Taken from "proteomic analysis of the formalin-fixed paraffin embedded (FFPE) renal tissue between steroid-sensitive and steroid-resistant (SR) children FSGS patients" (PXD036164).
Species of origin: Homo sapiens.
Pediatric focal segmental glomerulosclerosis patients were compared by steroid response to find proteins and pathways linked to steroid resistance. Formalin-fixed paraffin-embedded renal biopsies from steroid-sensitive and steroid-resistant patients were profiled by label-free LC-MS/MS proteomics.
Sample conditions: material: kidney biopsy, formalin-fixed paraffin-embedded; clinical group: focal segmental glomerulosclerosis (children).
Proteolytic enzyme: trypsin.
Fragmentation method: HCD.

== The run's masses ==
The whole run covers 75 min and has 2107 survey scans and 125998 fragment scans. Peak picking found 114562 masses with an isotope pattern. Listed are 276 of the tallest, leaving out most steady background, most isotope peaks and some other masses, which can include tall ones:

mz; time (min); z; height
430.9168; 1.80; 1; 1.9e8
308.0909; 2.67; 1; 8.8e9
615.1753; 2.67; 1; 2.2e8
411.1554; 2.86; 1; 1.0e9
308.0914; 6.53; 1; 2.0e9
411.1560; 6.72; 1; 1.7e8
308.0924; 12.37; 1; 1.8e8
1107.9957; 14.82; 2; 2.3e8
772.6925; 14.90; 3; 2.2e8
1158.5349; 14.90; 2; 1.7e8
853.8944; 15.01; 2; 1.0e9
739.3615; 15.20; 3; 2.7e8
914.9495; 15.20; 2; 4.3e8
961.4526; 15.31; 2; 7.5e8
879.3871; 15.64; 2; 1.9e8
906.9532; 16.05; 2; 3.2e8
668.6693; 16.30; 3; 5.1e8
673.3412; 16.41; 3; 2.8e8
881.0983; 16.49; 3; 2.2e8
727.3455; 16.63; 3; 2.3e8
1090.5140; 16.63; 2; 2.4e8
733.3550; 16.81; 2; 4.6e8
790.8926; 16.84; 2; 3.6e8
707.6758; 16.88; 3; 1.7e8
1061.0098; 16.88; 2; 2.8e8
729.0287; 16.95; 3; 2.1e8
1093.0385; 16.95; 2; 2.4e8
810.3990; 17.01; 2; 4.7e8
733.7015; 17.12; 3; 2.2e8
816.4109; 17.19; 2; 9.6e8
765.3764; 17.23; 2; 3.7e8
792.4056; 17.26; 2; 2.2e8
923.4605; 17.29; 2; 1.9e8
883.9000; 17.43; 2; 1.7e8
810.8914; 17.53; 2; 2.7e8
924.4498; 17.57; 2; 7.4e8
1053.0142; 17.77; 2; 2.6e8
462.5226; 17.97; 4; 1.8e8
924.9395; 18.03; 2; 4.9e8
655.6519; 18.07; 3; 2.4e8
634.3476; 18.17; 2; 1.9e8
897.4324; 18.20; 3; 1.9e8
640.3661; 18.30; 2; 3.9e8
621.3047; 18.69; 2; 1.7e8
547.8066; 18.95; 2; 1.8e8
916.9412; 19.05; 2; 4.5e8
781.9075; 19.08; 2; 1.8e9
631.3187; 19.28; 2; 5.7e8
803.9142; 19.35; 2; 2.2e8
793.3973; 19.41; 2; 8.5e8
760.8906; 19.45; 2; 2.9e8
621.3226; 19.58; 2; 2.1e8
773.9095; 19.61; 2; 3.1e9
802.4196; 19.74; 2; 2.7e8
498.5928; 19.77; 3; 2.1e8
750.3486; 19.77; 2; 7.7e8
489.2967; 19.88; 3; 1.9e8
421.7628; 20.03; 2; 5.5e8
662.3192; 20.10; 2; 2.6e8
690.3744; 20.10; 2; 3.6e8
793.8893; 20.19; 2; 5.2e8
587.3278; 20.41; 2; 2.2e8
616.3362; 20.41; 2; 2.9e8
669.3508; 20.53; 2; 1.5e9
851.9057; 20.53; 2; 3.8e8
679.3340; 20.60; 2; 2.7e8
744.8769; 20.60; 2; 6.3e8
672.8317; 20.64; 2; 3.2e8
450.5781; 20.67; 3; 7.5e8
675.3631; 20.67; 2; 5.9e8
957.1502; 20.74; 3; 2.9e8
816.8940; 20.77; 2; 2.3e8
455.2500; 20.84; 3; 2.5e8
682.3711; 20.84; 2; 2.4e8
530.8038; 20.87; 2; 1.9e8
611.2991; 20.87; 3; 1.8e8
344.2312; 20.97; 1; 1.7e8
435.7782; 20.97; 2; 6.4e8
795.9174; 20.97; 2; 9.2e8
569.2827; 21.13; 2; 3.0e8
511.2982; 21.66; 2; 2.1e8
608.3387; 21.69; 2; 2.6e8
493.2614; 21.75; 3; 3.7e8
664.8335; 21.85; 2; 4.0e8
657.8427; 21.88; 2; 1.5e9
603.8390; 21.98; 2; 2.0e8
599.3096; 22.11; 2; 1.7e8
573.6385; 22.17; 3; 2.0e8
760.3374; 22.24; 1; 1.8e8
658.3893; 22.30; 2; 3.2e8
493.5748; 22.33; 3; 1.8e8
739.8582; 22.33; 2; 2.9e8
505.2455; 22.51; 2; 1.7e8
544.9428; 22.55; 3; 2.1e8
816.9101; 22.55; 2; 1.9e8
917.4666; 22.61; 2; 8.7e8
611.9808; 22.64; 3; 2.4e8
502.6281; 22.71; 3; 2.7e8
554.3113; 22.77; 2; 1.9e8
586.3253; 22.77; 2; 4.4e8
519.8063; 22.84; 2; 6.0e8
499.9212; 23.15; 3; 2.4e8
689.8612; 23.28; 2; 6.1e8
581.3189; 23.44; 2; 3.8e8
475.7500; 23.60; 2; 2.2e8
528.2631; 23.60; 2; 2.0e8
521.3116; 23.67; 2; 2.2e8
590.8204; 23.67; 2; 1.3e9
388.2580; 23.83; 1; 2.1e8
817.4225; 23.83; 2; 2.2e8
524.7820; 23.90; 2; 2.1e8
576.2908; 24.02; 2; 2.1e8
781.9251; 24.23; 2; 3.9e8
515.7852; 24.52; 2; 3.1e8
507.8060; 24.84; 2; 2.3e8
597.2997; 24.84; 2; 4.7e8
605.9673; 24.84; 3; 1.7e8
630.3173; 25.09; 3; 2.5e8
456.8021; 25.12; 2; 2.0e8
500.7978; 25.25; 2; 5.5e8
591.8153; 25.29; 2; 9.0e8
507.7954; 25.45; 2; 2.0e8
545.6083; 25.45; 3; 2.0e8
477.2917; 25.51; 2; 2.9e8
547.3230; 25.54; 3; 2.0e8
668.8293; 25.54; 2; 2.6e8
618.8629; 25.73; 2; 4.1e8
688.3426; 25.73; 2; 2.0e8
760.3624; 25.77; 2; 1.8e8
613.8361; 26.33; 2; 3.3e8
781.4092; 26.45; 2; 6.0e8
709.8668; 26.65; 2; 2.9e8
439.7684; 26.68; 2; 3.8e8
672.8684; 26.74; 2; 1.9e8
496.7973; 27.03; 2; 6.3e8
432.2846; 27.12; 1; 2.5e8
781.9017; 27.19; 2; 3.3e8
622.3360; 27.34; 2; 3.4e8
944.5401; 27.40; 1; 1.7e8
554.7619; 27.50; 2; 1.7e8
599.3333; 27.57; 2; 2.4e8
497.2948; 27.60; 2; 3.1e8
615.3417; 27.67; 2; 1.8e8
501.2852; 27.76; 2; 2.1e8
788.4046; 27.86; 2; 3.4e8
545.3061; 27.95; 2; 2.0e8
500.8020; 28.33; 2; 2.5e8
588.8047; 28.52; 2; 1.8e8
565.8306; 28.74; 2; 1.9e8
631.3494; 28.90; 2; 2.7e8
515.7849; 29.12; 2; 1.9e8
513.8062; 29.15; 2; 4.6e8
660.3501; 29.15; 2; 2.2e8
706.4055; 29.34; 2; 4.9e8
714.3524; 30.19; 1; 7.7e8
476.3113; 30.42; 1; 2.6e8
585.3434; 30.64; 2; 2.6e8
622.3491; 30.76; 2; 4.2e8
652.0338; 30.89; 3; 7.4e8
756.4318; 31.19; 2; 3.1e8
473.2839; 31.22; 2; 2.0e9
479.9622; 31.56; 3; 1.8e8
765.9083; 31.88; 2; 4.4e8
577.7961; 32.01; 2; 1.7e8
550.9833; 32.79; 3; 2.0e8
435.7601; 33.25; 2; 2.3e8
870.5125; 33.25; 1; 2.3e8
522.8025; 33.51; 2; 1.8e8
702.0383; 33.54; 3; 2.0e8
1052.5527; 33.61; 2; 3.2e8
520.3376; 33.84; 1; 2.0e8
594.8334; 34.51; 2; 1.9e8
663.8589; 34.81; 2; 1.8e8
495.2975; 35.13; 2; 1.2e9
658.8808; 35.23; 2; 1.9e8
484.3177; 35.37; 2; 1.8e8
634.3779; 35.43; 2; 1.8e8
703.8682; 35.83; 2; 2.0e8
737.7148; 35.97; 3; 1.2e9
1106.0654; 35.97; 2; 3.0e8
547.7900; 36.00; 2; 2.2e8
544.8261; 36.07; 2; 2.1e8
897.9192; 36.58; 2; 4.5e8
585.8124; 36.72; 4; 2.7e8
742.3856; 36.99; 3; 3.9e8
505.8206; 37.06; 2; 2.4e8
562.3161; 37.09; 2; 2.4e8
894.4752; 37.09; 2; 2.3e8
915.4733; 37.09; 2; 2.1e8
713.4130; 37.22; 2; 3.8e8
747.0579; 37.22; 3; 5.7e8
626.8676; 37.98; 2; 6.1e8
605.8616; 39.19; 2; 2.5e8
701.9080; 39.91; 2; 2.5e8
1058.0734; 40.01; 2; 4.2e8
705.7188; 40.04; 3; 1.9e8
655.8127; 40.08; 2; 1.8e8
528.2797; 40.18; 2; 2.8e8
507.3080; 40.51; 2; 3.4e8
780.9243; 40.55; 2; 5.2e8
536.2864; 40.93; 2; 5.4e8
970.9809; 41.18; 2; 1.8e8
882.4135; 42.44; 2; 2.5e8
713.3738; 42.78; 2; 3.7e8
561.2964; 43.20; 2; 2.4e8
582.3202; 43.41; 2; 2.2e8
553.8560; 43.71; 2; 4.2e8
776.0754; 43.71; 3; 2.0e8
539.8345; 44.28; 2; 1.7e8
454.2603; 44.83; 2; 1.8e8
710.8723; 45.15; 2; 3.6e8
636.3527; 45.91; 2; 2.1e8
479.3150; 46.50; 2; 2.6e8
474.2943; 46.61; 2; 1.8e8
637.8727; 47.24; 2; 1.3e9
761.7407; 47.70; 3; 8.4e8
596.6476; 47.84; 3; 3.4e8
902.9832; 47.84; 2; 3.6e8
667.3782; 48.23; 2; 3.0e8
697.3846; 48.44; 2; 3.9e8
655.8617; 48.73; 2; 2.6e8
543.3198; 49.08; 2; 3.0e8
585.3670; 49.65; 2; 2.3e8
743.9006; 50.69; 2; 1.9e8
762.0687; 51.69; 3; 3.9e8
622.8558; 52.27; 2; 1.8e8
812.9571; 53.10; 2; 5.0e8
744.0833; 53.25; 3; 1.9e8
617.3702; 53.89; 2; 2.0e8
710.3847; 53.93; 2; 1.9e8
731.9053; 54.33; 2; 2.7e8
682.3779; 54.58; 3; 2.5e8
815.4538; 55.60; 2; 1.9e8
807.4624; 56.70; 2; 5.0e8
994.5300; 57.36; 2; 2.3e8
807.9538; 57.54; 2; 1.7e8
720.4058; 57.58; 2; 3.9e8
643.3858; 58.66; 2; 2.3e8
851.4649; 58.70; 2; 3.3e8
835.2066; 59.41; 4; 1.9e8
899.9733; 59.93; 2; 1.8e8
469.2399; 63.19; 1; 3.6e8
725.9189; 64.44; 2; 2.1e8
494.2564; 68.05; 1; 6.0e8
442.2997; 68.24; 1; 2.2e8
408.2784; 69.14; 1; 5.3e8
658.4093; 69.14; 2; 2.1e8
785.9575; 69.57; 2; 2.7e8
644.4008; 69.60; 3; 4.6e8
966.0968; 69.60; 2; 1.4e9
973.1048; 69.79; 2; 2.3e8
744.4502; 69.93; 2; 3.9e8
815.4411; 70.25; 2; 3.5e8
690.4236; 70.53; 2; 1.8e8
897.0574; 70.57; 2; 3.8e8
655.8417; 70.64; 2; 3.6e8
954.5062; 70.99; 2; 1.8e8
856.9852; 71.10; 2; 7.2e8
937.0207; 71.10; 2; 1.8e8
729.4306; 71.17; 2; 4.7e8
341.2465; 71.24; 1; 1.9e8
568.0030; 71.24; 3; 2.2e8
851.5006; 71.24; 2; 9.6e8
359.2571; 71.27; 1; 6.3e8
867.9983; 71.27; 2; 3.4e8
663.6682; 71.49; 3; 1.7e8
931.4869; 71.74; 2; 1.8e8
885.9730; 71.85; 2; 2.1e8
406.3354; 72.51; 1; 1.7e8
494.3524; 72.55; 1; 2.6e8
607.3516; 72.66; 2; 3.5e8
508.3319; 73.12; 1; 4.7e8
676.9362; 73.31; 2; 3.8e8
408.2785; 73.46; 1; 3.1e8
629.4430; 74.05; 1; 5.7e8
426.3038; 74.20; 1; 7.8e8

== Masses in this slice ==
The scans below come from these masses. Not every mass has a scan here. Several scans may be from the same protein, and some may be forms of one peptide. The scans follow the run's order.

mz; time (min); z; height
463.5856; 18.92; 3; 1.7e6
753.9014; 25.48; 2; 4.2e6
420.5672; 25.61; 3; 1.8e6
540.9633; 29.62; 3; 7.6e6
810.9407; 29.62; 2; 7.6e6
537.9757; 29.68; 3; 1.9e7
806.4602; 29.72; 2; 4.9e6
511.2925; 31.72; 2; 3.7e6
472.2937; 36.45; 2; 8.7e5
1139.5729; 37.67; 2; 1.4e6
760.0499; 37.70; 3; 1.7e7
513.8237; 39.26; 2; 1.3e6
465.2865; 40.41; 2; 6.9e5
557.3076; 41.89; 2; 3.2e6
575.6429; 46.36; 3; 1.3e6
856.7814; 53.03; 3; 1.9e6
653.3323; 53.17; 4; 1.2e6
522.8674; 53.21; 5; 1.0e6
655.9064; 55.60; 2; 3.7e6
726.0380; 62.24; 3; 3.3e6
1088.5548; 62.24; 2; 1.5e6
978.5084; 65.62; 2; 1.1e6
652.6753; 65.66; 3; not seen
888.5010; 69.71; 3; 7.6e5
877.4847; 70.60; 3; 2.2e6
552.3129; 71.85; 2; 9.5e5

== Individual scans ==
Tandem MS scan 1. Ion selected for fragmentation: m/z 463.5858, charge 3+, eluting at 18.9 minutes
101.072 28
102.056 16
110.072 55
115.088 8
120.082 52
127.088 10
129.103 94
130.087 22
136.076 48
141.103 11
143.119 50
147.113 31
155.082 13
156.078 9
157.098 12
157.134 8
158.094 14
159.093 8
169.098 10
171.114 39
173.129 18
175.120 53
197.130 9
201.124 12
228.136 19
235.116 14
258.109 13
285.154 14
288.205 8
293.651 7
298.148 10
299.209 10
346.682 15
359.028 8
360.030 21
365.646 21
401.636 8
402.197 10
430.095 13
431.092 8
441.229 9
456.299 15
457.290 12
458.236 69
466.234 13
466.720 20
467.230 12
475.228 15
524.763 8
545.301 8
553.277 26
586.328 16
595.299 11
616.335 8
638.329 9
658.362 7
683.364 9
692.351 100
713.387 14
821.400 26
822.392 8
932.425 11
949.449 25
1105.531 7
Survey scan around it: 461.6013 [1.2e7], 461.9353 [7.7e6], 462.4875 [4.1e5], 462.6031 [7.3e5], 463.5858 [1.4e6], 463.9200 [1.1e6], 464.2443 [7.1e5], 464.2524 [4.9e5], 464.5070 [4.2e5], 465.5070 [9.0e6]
Putative peptide: LGLGVQEPHPGER, 0.99
Protein: Nicotinate phosphoribosyltransferase (NAPRT, Q6XQN6)
Peak annotations: 101.072: immonium Q; 102.056: immonium E; 110.072: immonium H; 127.088: int PG-CO; 129.103: int GV-CO; 143.119: a2; 155.082: int PG; 157.098: int GV; 158.094: y1-NH3; 171.114: b2; 175.120: y1; 228.136: int VQ; 258.109: int QE; 298.148: y5^2; 346.682: y6^2; 402.197: y7-H2O^2; 458.236: y4; 466.720: y8-NH3^2; 475.228: y8^2; 524.763: y9^2; 553.277: y10^2; 595.299: y5; 638.329: y12^2; 692.351: y6; 821.400: y7; 932.425: y8-NH3; 949.449: y8; 1105.531: y10

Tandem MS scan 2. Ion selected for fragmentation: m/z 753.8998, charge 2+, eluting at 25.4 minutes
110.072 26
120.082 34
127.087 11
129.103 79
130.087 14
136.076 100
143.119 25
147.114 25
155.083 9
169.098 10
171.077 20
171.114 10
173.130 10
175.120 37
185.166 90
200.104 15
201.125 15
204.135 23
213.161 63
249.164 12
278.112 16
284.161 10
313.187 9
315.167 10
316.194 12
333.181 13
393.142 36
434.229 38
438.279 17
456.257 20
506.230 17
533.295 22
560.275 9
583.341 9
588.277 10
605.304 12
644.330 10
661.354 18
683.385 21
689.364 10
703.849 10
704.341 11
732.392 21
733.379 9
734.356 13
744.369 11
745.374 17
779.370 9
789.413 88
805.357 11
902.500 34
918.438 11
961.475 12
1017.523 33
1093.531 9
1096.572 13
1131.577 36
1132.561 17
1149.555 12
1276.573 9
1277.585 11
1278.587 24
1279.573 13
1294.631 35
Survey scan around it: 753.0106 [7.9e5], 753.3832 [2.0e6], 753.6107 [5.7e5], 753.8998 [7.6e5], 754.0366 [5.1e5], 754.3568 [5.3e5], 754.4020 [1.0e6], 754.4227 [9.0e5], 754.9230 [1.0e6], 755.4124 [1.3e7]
Putative peptide: VLYNDLGAQVTEGK, 0.99
Protein: Utrophin (UTRN, P46939)
Peak annotations: 129.103: y1-H2O; 130.087: y1-NH3; 136.076: immonium Y; 143.119: int LG-CO; 147.114: y1; 171.114: int LG; 173.130: int VT-CO; 185.166: a2; 200.104: int AQ; 201.125: int VT; 204.135: y2; 213.161: b2; 315.167: y3-H2O; 333.181: y3; 393.142: int YND; 434.229: y4; 506.230: int LYND; 533.295: y5; 644.330: y6-NH3; 661.354: y6; 732.392: y7; 789.413: y8; 902.500: y9; 1017.523: y10; 1131.577: y11; 1294.631: y12

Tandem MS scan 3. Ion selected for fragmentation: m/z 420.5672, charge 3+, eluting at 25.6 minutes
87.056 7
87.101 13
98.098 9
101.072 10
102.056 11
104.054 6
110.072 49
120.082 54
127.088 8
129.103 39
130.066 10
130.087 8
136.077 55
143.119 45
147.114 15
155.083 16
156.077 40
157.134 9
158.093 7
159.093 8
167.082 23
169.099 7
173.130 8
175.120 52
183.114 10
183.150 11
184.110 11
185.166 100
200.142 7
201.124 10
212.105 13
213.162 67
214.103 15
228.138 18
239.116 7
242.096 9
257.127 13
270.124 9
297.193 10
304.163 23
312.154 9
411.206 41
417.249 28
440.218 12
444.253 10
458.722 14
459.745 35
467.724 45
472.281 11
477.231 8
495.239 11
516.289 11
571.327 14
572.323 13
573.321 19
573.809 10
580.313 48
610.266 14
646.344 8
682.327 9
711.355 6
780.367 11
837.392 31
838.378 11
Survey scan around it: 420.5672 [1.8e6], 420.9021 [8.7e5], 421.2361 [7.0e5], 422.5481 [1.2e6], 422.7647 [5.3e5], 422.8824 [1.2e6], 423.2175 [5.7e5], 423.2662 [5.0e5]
Putative peptide: LVLPGGIDTHTH, 0.99
Protein: Dihydropyrimidinase (DPYS, Q14117)
Peak annotations: 110.072: immonium H; 156.077: y1; 185.166: a2; 212.105: int PGG; 213.162: b2; 228.138: int GGI; 239.116: y2-H2O; 257.127: y2; 312.154: y9^3; 440.218: int PGGID; 458.722: y9-H2O^2; 467.724: y9^2; 477.231: y4-H2O; 495.239: y4; 573.809: y11^2; 610.266: y5; 780.367: y7; 837.392: y8

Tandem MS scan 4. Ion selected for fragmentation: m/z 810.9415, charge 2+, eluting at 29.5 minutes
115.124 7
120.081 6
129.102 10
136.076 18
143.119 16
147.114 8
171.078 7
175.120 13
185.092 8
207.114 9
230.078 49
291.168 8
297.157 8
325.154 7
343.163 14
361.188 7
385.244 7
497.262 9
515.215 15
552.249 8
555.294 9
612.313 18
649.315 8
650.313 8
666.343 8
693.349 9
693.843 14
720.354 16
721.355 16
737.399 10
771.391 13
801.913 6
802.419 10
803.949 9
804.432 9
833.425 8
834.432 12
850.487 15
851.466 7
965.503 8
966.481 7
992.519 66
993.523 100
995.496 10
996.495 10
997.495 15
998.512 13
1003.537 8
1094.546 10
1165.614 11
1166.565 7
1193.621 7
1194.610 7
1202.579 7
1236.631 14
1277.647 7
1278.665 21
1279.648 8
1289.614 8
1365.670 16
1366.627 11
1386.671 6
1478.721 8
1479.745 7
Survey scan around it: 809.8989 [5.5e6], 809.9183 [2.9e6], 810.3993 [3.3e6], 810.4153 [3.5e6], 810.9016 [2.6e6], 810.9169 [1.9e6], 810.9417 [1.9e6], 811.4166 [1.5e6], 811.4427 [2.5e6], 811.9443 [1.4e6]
Putative peptide: K(+14.02)LEAAEDIAYQLSR, 0.90
Protein: Prohibitin 1 (PHB1, P35232)
Peak annotations: 115.124: a1; 136.076: immonium Y; 175.120: y1; 385.244: b3; 720.354: y6-NH3; 737.399: y6; 771.391: b7; 801.913: precursor-H2O^2; 802.419: precursor-NH3^2; 850.487: y7; 965.503: y8; 1094.546: y9; 1236.631: y11; 1365.670: y12; 1478.721: y13

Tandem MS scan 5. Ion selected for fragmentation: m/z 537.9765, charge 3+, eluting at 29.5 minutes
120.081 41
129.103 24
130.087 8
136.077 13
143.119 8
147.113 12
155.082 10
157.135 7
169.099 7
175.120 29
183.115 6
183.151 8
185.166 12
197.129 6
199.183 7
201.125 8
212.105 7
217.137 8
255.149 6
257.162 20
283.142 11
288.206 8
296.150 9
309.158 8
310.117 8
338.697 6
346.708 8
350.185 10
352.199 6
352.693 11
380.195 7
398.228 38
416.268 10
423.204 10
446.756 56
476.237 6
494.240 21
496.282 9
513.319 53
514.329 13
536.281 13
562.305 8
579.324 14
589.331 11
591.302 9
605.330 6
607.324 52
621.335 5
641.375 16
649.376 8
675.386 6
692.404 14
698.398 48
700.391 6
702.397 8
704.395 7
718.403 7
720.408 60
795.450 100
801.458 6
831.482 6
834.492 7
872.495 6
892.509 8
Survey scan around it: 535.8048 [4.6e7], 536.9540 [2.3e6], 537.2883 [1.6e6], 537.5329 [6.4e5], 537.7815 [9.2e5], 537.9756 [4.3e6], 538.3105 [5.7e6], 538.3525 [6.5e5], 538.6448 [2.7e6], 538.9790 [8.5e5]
Putative peptide: ALGHDLLPPGGAPAGLR, 0.99
Protein: Dihydropyrimidinase (DPYS, Q14117)
Peak annotations: 155.082: int PG; 157.135: a2; 169.099: int AP; 175.120: y1; 212.105: int PGG; 257.162: y5^2; 283.142: int PGGA; 288.206: y2; 309.158: int PPGG; 310.117: int GHD; 380.195: int PPGGA; 398.228: y9^2; 416.268: y4; 423.204: int LGHD; 446.756: y10^2; 494.240: b5; 513.319: y5; 607.324: b6; 641.375: y7; 698.398: y8; 702.397: b7-H2O; 720.408: b7; 795.450: y9; 892.509: y10

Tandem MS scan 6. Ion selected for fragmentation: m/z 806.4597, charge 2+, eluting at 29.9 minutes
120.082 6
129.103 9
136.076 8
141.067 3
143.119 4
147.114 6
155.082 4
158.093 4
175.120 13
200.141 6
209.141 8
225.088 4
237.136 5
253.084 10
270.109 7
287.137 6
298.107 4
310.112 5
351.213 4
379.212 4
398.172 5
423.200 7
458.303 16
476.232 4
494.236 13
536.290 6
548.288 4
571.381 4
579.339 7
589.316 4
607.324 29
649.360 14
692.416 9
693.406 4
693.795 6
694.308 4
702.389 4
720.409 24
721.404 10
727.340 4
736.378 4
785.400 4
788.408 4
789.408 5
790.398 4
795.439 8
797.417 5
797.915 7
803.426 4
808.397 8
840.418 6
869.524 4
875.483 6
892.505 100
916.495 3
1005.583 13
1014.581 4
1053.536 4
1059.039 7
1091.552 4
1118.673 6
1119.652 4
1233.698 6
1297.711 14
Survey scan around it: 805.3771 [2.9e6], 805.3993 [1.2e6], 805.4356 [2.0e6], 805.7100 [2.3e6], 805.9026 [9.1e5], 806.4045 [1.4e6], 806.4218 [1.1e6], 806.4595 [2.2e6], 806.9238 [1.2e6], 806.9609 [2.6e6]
Same neutral mass as scan 5, at another charge and at about the same time. Recurring here: that scan's b5, b6, b7, y1, y9 and y10.
Putative peptide: ALGHDLLPPGGAPAGLR, 0.90
Protein: Dihydropyrimidinase (DPYS, Q14117)
Peak annotations: 155.082: int PG; 158.093: y1-NH3; 175.120: y1; 351.213: a4; 379.212: b4; 423.200: int LGHD; 476.232: b5-H2O; 494.236: b5; 589.316: b6-H2O; 607.324: b6; 692.416: a7; 702.389: b7-H2O; 720.409: b7; 795.439: y9; 875.483: y10-NH3; 892.505: y10; 1005.583: y11; 1118.673: y12; 1233.698: y13

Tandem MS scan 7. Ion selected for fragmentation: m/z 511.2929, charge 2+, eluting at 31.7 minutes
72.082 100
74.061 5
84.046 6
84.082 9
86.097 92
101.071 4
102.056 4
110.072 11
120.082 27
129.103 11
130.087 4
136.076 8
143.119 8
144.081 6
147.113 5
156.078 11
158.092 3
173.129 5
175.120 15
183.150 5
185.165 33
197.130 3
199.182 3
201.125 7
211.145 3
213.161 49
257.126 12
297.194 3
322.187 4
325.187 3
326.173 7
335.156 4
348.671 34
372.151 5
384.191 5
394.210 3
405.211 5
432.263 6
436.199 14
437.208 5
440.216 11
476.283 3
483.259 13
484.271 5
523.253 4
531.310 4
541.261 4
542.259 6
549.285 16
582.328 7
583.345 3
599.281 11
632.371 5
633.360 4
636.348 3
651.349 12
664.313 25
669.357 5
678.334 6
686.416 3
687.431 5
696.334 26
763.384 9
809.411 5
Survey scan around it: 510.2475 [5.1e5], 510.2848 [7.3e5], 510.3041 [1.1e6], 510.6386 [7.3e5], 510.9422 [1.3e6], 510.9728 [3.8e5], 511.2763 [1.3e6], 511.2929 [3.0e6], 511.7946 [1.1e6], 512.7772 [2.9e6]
Compared with scan 3, the neutral mass is about 238.11 Da lighter. Shared peaks include that scan's b2, y1 and y2. Moved by the same mass, divided by the ion's charge: that scan's y5 to 372.151 (y3 here), y7 to 542.259 (y5 here), y8 to 599.281 (y6 here), y9^2 to 348.671 (y7^2 here).
Putative peptide: LVLPGGIDTH, 0.99
Protein: Dihydropyrimidinase (DPYS, Q14117)
Peak annotations: 72.082: immonium V; 74.061: immonium T; 86.097: immonium L/I; 110.072: immonium H; 156.078: y1; 183.150: int LP-CO; 185.165: a2; 211.145: int LP; 213.161: b2; 257.126: y2; 325.187: int LPGG; 348.671: y7^2; 372.151: y3; 405.211: y8^2; 440.216: int PGGID; 541.261: int PGGIDT; 542.259: y5; 599.281: y6; 696.334: y7; 809.411: y8

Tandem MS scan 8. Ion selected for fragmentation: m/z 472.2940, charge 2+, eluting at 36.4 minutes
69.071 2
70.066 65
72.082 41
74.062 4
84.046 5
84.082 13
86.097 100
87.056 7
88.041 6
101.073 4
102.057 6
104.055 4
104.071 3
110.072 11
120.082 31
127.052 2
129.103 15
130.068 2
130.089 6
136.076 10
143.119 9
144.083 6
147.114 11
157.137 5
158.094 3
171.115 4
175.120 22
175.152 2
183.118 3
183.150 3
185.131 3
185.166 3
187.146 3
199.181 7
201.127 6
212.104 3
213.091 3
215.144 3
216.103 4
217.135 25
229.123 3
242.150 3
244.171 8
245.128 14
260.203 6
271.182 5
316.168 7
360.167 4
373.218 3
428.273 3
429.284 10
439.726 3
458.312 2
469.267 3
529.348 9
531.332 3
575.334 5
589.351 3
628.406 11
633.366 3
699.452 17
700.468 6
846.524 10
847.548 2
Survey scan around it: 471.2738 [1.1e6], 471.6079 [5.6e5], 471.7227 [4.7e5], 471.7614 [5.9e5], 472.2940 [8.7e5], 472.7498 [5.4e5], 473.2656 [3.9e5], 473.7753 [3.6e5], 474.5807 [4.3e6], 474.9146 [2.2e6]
Putative peptide: PFAVAAVLR, 0.99
Protein: Phenylalanine--tRNA ligase beta subunit (FARSB, Q9NSD9)
Peak annotations: 70.066: immonium P; 72.082: immonium V; 86.097: immonium L/I; 120.082: immonium F; 143.119: int AV-CO; 158.094: y1-NH3; 171.115: int AV; 175.120: y1; 217.135: a2; 242.150: int AVA; 245.128: b2; 271.182: y2-NH3; 316.168: b3; 458.312: y4; 529.348: y5; 699.452: y7; 846.524: y8

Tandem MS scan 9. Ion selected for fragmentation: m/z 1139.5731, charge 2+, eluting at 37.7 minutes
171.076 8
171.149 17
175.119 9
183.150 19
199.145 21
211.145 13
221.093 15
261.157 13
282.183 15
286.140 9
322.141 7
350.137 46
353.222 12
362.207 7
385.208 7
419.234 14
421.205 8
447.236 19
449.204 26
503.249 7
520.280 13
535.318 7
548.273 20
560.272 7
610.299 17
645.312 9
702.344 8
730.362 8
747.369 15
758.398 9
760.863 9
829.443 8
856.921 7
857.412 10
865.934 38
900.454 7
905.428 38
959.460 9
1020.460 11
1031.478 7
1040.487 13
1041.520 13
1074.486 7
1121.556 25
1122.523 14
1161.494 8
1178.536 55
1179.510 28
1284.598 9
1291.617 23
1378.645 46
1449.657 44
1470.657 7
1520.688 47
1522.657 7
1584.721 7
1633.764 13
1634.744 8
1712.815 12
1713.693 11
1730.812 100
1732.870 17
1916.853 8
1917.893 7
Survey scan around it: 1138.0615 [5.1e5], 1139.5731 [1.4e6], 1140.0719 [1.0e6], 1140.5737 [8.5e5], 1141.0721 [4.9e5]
Putative peptide: VVYGEPIAASLGTDGTHYWNK, 0.99
Protein: Dihydropyrimidinase (DPYS, Q14117)
Peak annotations: 171.149: a2; 183.150: int PI-CO; 199.145: b2; 211.145: int PI; 221.093: int YG; 261.157: y2; 282.183: int PIA; 350.137: int YGE; 353.222: int PIAA; 362.207: b3; 419.234: b4; 447.236: y3; 449.204: int VYGE; 520.280: a5; 548.273: b5; 610.299: y4; 645.312: b6; 747.369: y5; 758.398: b7; 760.863: y14^2; 829.443: b8; 856.921: y16-H2O^2; 857.412: y16-NH3^2; 865.934: y16^2; 905.428: y7; 1020.460: y8; 1031.478: y19-H2O^2; 1040.487: y19^2; 1161.494: y10-NH3; 1178.536: y10; 1291.617: y11; 1378.645: y12; 1449.657: y13; 1520.688: y14; 1712.815: y16-H2O

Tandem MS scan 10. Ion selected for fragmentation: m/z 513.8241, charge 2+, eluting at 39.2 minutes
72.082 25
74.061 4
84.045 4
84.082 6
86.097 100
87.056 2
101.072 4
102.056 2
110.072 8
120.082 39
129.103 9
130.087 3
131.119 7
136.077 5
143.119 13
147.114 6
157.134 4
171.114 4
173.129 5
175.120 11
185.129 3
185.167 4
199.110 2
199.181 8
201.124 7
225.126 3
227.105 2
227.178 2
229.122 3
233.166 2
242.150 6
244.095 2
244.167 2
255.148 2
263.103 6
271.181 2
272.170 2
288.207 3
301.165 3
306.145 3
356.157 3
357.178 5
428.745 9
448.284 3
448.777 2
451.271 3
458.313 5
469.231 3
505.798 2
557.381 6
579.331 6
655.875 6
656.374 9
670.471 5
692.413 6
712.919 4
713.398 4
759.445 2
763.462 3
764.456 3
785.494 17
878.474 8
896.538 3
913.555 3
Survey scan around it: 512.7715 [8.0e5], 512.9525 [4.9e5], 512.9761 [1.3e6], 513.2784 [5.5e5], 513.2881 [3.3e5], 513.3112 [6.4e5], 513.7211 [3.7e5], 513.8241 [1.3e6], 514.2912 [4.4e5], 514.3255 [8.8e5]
Putative peptide: IQDIVGILR, 0.99
Protein: 28S rRNA (cytosine(4447)-C(5))-methyltransferase (NOP2, P46087)
Peak annotations: 72.082: immonium V; 84.045: immonium Q-NH3; 86.097: immonium L/I; 101.072: immonium Q; 143.119: int GI-CO; 171.114: int GI; 175.120: y1; 199.181: int IL-CO; 201.124: int DI-CO; 225.126: b2-NH3; 227.178: int IL; 229.122: int DI; 242.150: b2; 244.095: int QD; 271.181: y2-NH3; 288.207: y2; 357.178: b3; 458.313: y4; 557.381: y5; 670.471: y6; 785.494: y7; 913.555: y8

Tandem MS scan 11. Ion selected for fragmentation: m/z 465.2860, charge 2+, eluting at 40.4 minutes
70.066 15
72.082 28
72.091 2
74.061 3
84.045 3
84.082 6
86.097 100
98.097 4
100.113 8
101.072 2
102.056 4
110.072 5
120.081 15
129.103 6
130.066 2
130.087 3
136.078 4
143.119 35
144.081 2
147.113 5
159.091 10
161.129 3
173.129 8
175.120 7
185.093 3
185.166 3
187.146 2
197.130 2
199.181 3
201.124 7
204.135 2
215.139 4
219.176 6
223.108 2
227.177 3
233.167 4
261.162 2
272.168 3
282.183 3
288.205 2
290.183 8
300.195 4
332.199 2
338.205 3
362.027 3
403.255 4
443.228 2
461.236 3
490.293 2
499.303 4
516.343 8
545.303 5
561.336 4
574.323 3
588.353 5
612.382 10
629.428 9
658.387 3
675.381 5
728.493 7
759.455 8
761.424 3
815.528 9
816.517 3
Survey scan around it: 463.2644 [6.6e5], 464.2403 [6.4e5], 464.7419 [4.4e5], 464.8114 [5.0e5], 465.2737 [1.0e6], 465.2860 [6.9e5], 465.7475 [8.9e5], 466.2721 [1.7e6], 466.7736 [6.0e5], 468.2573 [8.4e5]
Putative peptide: (+57.02)-IFINLPR, 0.70
Protein: Thioredoxin-like protein 1 (TXNL1, O43396), if the peptide is right
Peak annotations: 70.066: immonium P; 86.097: immonium L/I; 120.081: immonium F; 143.119: a1; 175.120: y1; 272.168: y2; 290.183: a2; 499.303: y4; 545.303: b4; 612.382: y5; 658.387: b5; 759.455: y6

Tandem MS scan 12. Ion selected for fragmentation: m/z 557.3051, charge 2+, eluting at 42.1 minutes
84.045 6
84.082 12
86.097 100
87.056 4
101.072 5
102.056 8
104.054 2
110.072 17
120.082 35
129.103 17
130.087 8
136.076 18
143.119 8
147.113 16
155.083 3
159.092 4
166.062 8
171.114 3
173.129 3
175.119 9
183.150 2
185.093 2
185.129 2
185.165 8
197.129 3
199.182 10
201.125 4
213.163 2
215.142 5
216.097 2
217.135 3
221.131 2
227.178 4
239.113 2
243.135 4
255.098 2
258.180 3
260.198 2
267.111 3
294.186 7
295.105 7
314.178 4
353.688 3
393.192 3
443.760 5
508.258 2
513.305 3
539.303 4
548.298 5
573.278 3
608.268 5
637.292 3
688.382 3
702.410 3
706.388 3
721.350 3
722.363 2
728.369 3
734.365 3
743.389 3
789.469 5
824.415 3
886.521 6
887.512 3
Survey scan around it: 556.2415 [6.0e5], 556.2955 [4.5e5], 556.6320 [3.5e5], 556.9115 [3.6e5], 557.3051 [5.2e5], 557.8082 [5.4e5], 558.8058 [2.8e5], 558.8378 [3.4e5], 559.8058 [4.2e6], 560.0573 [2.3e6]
Putative peptide: (+27.99)-HELAEIVFK, 0.90
Protein: Small ribosomal subunit protein uS17m (MRPS17, Q9Y2R5)
Peak annotations: 84.045: immonium E-H2O; 84.082: immonium K-NH3; 86.097: immonium L/I; 102.056: immonium E; 110.072: immonium H; 120.082: immonium F; 129.103: y1-H2O; 130.087: y1-NH3; 147.113: y1; 166.062: b1; 185.129: int LA; 185.165: int IV-CO; 213.163: int IV; 243.135: int EL; 267.111: a2; 294.186: y2; 295.105: b2; 548.298: precursor-H2O^2; 608.268: b5; 721.350: b6

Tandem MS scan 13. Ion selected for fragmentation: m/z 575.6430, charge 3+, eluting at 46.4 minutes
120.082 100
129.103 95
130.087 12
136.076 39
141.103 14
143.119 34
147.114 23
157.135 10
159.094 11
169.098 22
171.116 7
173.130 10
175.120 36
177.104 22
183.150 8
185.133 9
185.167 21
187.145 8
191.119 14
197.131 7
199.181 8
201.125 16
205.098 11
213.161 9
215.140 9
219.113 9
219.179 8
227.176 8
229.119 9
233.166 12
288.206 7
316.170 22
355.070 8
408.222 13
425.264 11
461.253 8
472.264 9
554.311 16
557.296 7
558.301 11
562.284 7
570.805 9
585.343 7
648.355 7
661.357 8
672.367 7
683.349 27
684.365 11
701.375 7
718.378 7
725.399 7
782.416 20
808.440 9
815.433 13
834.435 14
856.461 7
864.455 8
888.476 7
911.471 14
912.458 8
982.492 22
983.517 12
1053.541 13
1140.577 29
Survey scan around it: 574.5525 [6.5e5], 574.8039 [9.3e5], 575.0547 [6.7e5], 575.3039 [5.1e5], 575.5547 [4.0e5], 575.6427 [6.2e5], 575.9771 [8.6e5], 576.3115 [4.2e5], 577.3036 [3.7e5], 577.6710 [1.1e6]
Putative peptide: (+57.02)-VPAFLSAAEVEEHLR, 0.60
Protein: Ketimine reductase mu-crystallin (CRYM, Q14894), if the peptide is right
Peak annotations: 120.082: immonium F; 129.103: a1; 141.103: int PA-CO; 169.098: int PA; 173.130: int LS-CO; 175.120: y1; 191.119: int AF-CO; 201.125: int LS; 219.113: int AF; 229.119: int EV; 288.206: y2; 316.170: int PAF; 425.264: y3; 472.264: b4; 554.311: y4; 562.284: y10-NH3^2; 585.343: b5; 672.367: b6; 683.349: y5; 725.399: b7-H2O; 782.416: y6; 911.471: y7; 982.492: y8; 1053.541: y9; 1140.577: y10

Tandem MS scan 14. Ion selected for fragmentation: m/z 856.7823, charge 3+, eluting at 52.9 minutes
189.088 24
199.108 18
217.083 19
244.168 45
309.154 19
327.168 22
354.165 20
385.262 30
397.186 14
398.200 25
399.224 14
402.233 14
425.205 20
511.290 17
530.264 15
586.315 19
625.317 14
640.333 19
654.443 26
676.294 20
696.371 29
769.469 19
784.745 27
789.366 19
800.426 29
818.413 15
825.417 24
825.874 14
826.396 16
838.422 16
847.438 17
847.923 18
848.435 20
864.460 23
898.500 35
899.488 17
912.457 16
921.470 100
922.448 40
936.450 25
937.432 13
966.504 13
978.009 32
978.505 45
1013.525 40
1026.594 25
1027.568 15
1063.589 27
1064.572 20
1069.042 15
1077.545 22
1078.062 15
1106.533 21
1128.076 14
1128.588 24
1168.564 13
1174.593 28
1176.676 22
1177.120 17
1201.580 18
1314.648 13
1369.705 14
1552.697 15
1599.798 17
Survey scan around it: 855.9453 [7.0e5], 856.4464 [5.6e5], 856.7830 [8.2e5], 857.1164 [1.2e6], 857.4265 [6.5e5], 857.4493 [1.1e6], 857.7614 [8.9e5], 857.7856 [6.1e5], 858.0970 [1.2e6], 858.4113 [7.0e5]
Putative peptide: SEPTQALELTEDDIKEDGIVPLR, 0.99
Protein: Thioredoxin-like protein 1 (TXNL1, O43396)
Peak annotations: 189.088: a2; 217.083: b2; 385.262: y3; 398.200: int PTQA; 769.469: y7; 784.745: y21^3; 800.426: y14^2; 848.435: y15-NH3^2; 898.500: y8; 912.457: y16-H2O^2; 921.470: y16^2; 978.009: y17^2; 978.505: y17^2+i; 1013.525: y18^2; 1026.594: y9; 1069.042: y19-NH3^2; 1128.076: y20^2; 1369.705: y12; 1599.798: y14

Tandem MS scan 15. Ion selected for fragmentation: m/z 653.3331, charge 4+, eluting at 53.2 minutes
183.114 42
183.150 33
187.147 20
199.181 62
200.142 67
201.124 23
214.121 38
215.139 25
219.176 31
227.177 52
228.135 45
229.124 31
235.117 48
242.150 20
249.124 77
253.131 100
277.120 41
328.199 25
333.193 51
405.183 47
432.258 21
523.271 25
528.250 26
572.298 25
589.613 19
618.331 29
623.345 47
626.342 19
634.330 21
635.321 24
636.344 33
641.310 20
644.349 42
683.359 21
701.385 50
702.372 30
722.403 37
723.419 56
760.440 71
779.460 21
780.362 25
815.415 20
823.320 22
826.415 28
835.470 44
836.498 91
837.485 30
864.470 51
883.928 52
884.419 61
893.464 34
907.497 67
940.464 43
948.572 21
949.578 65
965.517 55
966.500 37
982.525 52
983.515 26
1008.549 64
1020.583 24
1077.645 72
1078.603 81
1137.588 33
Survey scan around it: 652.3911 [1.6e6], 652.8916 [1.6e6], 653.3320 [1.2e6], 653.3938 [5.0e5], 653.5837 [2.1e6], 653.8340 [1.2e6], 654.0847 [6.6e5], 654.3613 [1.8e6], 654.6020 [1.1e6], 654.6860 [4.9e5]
Putative peptide: FEQVNLLDSNAVHHIIHDFQPH, 0.90
Protein: Methionine adenosyltransferase 2 subunit beta (MAT2B, Q9NZL9)
Peak annotations: 249.124: a2; 253.131: y2; 277.120: b2; 405.183: b3; 528.250: y4; 572.298: y9^2; 589.613: y15^3; 780.362: y6; 826.415: y14^2; 883.928: y15^2; 940.464: y16^2

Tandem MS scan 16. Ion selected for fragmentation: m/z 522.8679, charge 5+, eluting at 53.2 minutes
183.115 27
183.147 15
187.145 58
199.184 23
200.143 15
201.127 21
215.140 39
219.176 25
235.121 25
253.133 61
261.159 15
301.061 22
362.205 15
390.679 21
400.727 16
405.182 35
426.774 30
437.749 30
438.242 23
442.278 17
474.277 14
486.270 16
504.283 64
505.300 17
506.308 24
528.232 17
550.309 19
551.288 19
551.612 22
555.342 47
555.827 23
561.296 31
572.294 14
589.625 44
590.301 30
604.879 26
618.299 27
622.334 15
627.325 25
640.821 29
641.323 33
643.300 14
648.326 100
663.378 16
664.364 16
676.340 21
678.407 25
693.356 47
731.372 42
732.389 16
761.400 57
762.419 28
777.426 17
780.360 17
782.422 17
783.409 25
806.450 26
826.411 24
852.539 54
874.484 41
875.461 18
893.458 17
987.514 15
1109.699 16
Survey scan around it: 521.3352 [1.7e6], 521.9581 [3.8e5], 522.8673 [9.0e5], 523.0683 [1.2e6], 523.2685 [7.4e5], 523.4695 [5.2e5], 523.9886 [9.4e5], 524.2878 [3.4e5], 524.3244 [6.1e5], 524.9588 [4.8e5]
The same neutral mass as scan 15, at another charge and at about the same time. The peaks in common include that scan's b3, y2, y6, y9^2, y14^2 and y15^3.
Putative peptide: FEQVNLLDSNAVHHIIHDFQPH, 0.90
Protein: Methionine adenosyltransferase 2 subunit beta (MAT2B, Q9NZL9)
Peak annotations: 235.121: y2-H2O; 253.133: y2; 390.679: y6^2; 405.182: b3; 551.288: y14^3; 572.294: y9^2; 589.625: y15^3; 590.301: a5; 618.299: b5; 627.325: y16^3; 640.821: y10^2; 641.323: y10^2+i; 643.300: y5; 731.372: b6; 780.360: y6; 826.411: y14^2

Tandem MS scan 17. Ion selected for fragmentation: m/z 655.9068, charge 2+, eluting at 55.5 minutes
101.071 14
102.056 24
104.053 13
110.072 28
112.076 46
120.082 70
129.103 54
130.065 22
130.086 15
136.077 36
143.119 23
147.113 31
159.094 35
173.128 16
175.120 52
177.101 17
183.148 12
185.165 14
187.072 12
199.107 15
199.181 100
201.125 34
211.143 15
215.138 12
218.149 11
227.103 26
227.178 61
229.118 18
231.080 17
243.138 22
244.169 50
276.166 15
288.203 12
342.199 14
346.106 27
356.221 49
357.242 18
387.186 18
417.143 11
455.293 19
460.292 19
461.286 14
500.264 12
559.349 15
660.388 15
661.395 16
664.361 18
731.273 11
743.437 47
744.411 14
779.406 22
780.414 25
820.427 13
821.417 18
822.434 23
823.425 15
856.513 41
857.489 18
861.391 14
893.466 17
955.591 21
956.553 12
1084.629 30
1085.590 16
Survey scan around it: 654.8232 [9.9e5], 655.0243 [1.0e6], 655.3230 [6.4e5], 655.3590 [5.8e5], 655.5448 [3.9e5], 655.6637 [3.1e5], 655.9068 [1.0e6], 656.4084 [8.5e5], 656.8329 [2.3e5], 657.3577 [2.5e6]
Putative peptide: LLEVLSGEILPK, 0.99
Protein: Spectrin beta chain, non-erythrocytic 2 (SPTBN2, O15020)
Peak annotations: 102.056: immonium E; 129.103: y1-H2O; 130.086: y1-NH3; 147.113: y1; 199.181: a2; 227.178: b2; 244.169: y2; 356.221: b3; 455.293: b4; 743.437: y7; 856.513: y8; 955.591: y9; 1084.629: y10

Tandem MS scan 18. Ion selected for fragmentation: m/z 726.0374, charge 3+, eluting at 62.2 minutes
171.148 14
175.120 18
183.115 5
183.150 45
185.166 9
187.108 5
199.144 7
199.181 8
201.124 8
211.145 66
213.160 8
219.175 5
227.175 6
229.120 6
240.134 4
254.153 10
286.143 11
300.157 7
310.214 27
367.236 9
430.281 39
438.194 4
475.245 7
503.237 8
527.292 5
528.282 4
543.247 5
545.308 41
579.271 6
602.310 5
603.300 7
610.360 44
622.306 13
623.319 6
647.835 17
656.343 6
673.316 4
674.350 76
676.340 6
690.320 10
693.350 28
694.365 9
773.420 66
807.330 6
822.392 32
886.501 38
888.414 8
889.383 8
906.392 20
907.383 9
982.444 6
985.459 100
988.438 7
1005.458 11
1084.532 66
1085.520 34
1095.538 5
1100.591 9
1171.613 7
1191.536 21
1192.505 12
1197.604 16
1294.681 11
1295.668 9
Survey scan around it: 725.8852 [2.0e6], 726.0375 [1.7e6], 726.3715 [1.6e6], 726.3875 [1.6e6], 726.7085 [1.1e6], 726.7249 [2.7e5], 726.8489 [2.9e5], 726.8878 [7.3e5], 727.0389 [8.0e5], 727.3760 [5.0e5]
Putative peptide: VVNDDFSEVADVLVEDGVVR, 0.99
Protein: Dihydropyrimidinase (DPYS, Q14117)
Peak annotations: 171.148: a2; 175.120: y1; 199.144: b2; 286.143: int VAD; 300.157: int EVA; 430.281: y4; 527.292: y5-H2O; 528.282: y5-NH3; 543.247: b5; 545.308: y5; 656.343: y6-H2O; 674.350: y6; 690.320: b6; 773.420: y7; 886.501: y8; 906.392: b8; 988.438: b9-NH3; 1005.458: b9; 1100.591: y10; 1191.536: b11
Apparently also in the isolation window: GVPLVYEAFNWR, charge 2, m/z 725.88; its peaks: 254.153: b3; 367.236: b4; 475.245: y3; 693.350: y5; 822.392: y6; 985.459: y7; 1084.532: y8; 1197.604: y9

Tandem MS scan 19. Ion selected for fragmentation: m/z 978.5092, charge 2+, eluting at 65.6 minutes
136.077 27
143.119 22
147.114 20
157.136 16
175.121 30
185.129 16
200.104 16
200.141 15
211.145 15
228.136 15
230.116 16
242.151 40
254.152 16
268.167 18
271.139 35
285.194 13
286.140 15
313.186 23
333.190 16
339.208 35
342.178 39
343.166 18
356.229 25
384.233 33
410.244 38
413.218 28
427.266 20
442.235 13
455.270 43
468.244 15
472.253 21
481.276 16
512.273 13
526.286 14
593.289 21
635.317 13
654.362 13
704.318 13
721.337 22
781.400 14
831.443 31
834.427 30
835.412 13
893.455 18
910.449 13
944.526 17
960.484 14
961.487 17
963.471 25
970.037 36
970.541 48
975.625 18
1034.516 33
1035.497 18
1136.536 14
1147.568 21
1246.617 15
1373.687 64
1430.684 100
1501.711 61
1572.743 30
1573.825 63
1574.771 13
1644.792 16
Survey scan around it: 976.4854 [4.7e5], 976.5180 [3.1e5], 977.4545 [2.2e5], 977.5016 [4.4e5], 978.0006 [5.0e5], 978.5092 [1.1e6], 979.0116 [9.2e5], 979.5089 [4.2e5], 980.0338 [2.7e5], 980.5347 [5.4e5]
Putative peptide: ALGAAAAGPELAELQEMWK, 0.99
Protein: Spectrin beta chain, non-erythrocytic 2 (SPTBN2, O15020)
Peak annotations: 147.114: y1; 157.136: a2; 185.129: b2; 200.104: int GAA; 242.151: b3; 271.139: int GAAA; 285.194: a4; 313.186: b4; 333.190: y2; 427.266: a6; 442.235: int AELQ; 455.270: b6; 704.318: y5-NH3; 721.337: y5; 834.427: y6; 963.471: y7; 1034.516: y8; 1147.568: y9; 1373.687: y11; 1430.684: y12; 1501.711: y13; 1572.743: y14

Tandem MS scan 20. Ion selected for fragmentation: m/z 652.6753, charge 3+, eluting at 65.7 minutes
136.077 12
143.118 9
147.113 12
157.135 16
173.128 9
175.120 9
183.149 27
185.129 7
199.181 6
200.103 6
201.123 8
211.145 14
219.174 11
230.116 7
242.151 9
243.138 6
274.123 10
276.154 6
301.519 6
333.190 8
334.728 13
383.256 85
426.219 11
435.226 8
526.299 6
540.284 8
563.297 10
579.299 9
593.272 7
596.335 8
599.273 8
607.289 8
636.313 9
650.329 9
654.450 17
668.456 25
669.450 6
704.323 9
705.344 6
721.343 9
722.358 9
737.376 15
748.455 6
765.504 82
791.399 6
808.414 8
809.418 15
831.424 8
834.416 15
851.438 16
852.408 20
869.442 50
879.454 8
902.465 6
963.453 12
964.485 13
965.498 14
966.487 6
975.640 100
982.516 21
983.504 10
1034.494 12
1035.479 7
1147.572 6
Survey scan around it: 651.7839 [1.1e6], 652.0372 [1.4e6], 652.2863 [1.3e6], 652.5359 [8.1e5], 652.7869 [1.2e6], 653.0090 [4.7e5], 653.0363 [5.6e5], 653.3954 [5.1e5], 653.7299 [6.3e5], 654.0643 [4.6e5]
The same neutral mass as scan 19, in a different charge state and at about the same time. The peaks in common include scan 19's b3, y1, y2, y5, y6, y7, y8 and y9.
Putative peptide: ALGAAAAGPELAELQEMWK, 0.99
Protein: Spectrin beta chain, non-erythrocytic 2 (SPTBN2, O15020)
Peak annotations: 147.113: y1; 157.135: a2; 185.129: b2; 242.151: b3; 333.190: y2; 526.299: b7; 593.272: y4; 721.343: y5; 791.399: b10-H2O; 809.418: b10; 834.416: y6; 963.453: y7; 1034.494: y8; 1147.572: y9

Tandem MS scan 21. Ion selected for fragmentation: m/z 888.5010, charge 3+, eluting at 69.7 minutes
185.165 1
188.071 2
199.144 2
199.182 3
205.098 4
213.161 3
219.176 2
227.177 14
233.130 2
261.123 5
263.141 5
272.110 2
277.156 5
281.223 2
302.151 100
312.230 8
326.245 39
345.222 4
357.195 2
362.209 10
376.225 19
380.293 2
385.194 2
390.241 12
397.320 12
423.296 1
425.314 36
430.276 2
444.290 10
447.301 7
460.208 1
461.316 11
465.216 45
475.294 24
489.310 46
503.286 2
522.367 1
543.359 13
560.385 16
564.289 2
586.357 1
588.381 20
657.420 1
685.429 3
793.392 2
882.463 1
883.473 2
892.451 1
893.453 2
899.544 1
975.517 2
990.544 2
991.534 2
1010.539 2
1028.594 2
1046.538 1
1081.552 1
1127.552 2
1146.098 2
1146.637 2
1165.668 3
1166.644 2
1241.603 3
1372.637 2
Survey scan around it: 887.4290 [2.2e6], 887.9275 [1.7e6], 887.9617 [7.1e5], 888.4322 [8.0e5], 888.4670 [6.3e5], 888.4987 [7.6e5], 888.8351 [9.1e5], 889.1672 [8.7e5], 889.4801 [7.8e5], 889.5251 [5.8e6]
Putative peptide: SK(+14.02)DDQVTVIGAGVTLHEALAAAELLK, 0.25 or SKD(+14.02)DQVTVIGAGVTLHEALAAAELLK, 0.05 or SKDD(+14.02)QVTVIGAGVTLHEALAAAELLK, 0.05
Protein: Transketolase (TKT, P29401), if the peptide is right
Peak annotations (first sequence): 460.208: b4; 899.544: y9; 1010.539: b20^2; 1028.594: y10; 1146.098: b23^2; 1165.668: y11

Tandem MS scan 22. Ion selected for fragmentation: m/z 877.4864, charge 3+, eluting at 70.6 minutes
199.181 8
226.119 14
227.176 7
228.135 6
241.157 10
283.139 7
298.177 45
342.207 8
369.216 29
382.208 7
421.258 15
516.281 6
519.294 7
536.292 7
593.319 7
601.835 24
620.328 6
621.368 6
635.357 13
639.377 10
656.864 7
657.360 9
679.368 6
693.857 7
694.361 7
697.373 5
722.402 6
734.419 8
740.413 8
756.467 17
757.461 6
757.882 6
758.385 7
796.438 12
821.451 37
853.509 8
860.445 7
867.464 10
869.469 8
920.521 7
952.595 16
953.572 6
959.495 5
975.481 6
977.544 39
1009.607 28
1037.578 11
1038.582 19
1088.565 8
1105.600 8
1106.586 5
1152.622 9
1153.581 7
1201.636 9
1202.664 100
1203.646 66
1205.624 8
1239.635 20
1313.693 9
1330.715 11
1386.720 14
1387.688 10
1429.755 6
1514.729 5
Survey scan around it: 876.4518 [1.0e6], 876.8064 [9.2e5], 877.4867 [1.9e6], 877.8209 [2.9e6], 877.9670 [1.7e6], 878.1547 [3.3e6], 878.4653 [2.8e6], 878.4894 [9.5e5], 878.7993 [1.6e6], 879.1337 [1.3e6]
Putative peptide: LLDPSITLGQYVQPQGVSVVDFVR, 0.99
Protein: Elongation factor Ts, mitochondrial (TSFM, P43897)
Peak annotations: 199.181: a2; 226.119: int QP; 227.176: b2; 228.135: int VQ; 283.139: int PQG; 298.177: int PSI; 342.207: b3; 382.208: int PQGV; 421.258: y3; 536.292: y4; 593.319: y11-NH3^2; 601.835: y11^2; 621.368: b6-H2O; 635.357: y5; 639.377: b6; 656.864: y12-H2O^2; 657.360: y12-H2O^2+i; 722.402: b7-H2O; 734.419: y6; 740.413: b7; 821.451: y7; 853.509: b8; 920.521: y8; 977.544: y9; 1038.582: b10; 1088.565: y10-NH3; 1105.600: y10; 1201.636: b11; 1202.664: y11; 1313.693: y12-NH3; 1330.715: y12; 1429.755: y13

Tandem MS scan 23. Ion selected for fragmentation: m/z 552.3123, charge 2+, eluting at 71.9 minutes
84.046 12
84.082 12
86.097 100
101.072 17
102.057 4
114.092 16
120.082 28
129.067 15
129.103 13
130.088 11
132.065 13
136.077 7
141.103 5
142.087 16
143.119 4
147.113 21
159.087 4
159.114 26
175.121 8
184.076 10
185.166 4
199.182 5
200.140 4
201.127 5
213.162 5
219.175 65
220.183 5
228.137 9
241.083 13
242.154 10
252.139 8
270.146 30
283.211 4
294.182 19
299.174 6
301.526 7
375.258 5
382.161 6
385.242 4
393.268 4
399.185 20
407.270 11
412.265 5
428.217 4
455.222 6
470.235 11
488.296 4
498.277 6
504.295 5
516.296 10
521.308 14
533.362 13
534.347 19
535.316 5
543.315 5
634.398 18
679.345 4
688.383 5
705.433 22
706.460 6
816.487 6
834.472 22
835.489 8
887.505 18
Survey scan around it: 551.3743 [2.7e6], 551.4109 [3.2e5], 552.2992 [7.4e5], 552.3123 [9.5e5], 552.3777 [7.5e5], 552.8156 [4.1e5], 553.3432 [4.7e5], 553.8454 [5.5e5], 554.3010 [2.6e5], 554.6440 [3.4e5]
Putative peptide: (+27.99)-LQEALNLFK, 0.90
Protein: Guanine nucleotide-binding protein G(s) subunit alpha isoforms short (GNAS, P63092)
Peak annotations: 84.046: immonium E-H2O; 84.082: immonium K-NH3; 86.097: immonium L/I; 101.072: immonium Q; 102.057: immonium E; 114.092: a1; 120.082: immonium F; 129.103: y1-H2O; 130.088: y1-NH3; 142.087: b1; 147.113: y1; 200.140: int LN-CO; 228.137: int LN; 242.154: a2; 252.139: b2-H2O; 270.146: b2; 294.182: y2; 299.174: int ALN; 382.161: b3-NH3; 399.185: b3; 407.270: y3; 428.217: int EALN; 521.308: y4; 634.398: y5; 679.345: b6-H2O; 705.433: y6; 834.472: y7

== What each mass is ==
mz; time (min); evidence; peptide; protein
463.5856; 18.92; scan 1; LGLGVQEPHPGER; NAPRT
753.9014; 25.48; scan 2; VLYNDLGAQVTEGK; UTRN
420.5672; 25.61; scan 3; LVLPGGIDTHTH; DPYS
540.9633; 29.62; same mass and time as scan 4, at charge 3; K(+14.02)LEAAEDIAYQLSR; PHB1
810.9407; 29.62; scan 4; K(+14.02)LEAAEDIAYQLSR; PHB1
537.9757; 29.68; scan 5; ALGHDLLPPGGAPAGLR; DPYS
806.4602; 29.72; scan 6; ALGHDLLPPGGAPAGLR; DPYS
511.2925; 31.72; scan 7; LVLPGGIDTH; DPYS
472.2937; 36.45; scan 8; PFAVAAVLR; FARSB
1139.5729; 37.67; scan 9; VVYGEPIAASLGTDGTHYWNK; DPYS
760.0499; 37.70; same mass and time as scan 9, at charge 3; VVYGEPIAASLGTDGTHYWNK; DPYS
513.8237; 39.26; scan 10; IQDIVGILR; NOP2
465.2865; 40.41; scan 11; (+57.02)-IFINLPR (uncertain); TXNL1, if the peptide is right
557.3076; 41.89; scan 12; (+27.99)-HELAEIVFK; MRPS17
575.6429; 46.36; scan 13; (+57.02)-VPAFLSAAEVEEHLR (uncertain); CRYM, if the peptide is right
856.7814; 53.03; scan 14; SEPTQALELTEDDIKEDGIVPLR; TXNL1
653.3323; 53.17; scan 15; FEQVNLLDSNAVHHIIHDFQPH; MAT2B
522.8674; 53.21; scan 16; FEQVNLLDSNAVHHIIHDFQPH; MAT2B
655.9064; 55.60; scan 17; LLEVLSGEILPK; SPTBN2
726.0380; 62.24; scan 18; VVNDDFSEVADVLVEDGVVR; DPYS
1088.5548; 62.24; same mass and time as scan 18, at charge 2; VVNDDFSEVADVLVEDGVVR; DPYS
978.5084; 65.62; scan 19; ALGAAAAGPELAELQEMWK; SPTBN2
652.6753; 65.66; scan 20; ALGAAAAGPELAELQEMWK; SPTBN2
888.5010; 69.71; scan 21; SK(+14.02)DDQVTVIGAGVTLHEALAAAELLK (only a guess); TKT, if the peptide is right
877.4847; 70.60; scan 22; LLDPSITLGQYVQPQGVSVVDFVR; TSFM
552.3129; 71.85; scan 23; (+27.99)-LQEALNLFK; GNAS

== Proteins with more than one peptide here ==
- Scans 3, 5, 6, 7, 9 and 18: 5 peptides of Dihydropyrimidinase (DPYS, Q14117). These scans cover residues 14-50, 58-69 and 267-287 of its 519 residues.
- Scans 17, 19 and 20: 2 peptides of Spectrin beta chain, non-erythrocytic 2 (SPTBN2, O15020). These scans cover residues 94-105 and 1553-1571 of its 2390 residues.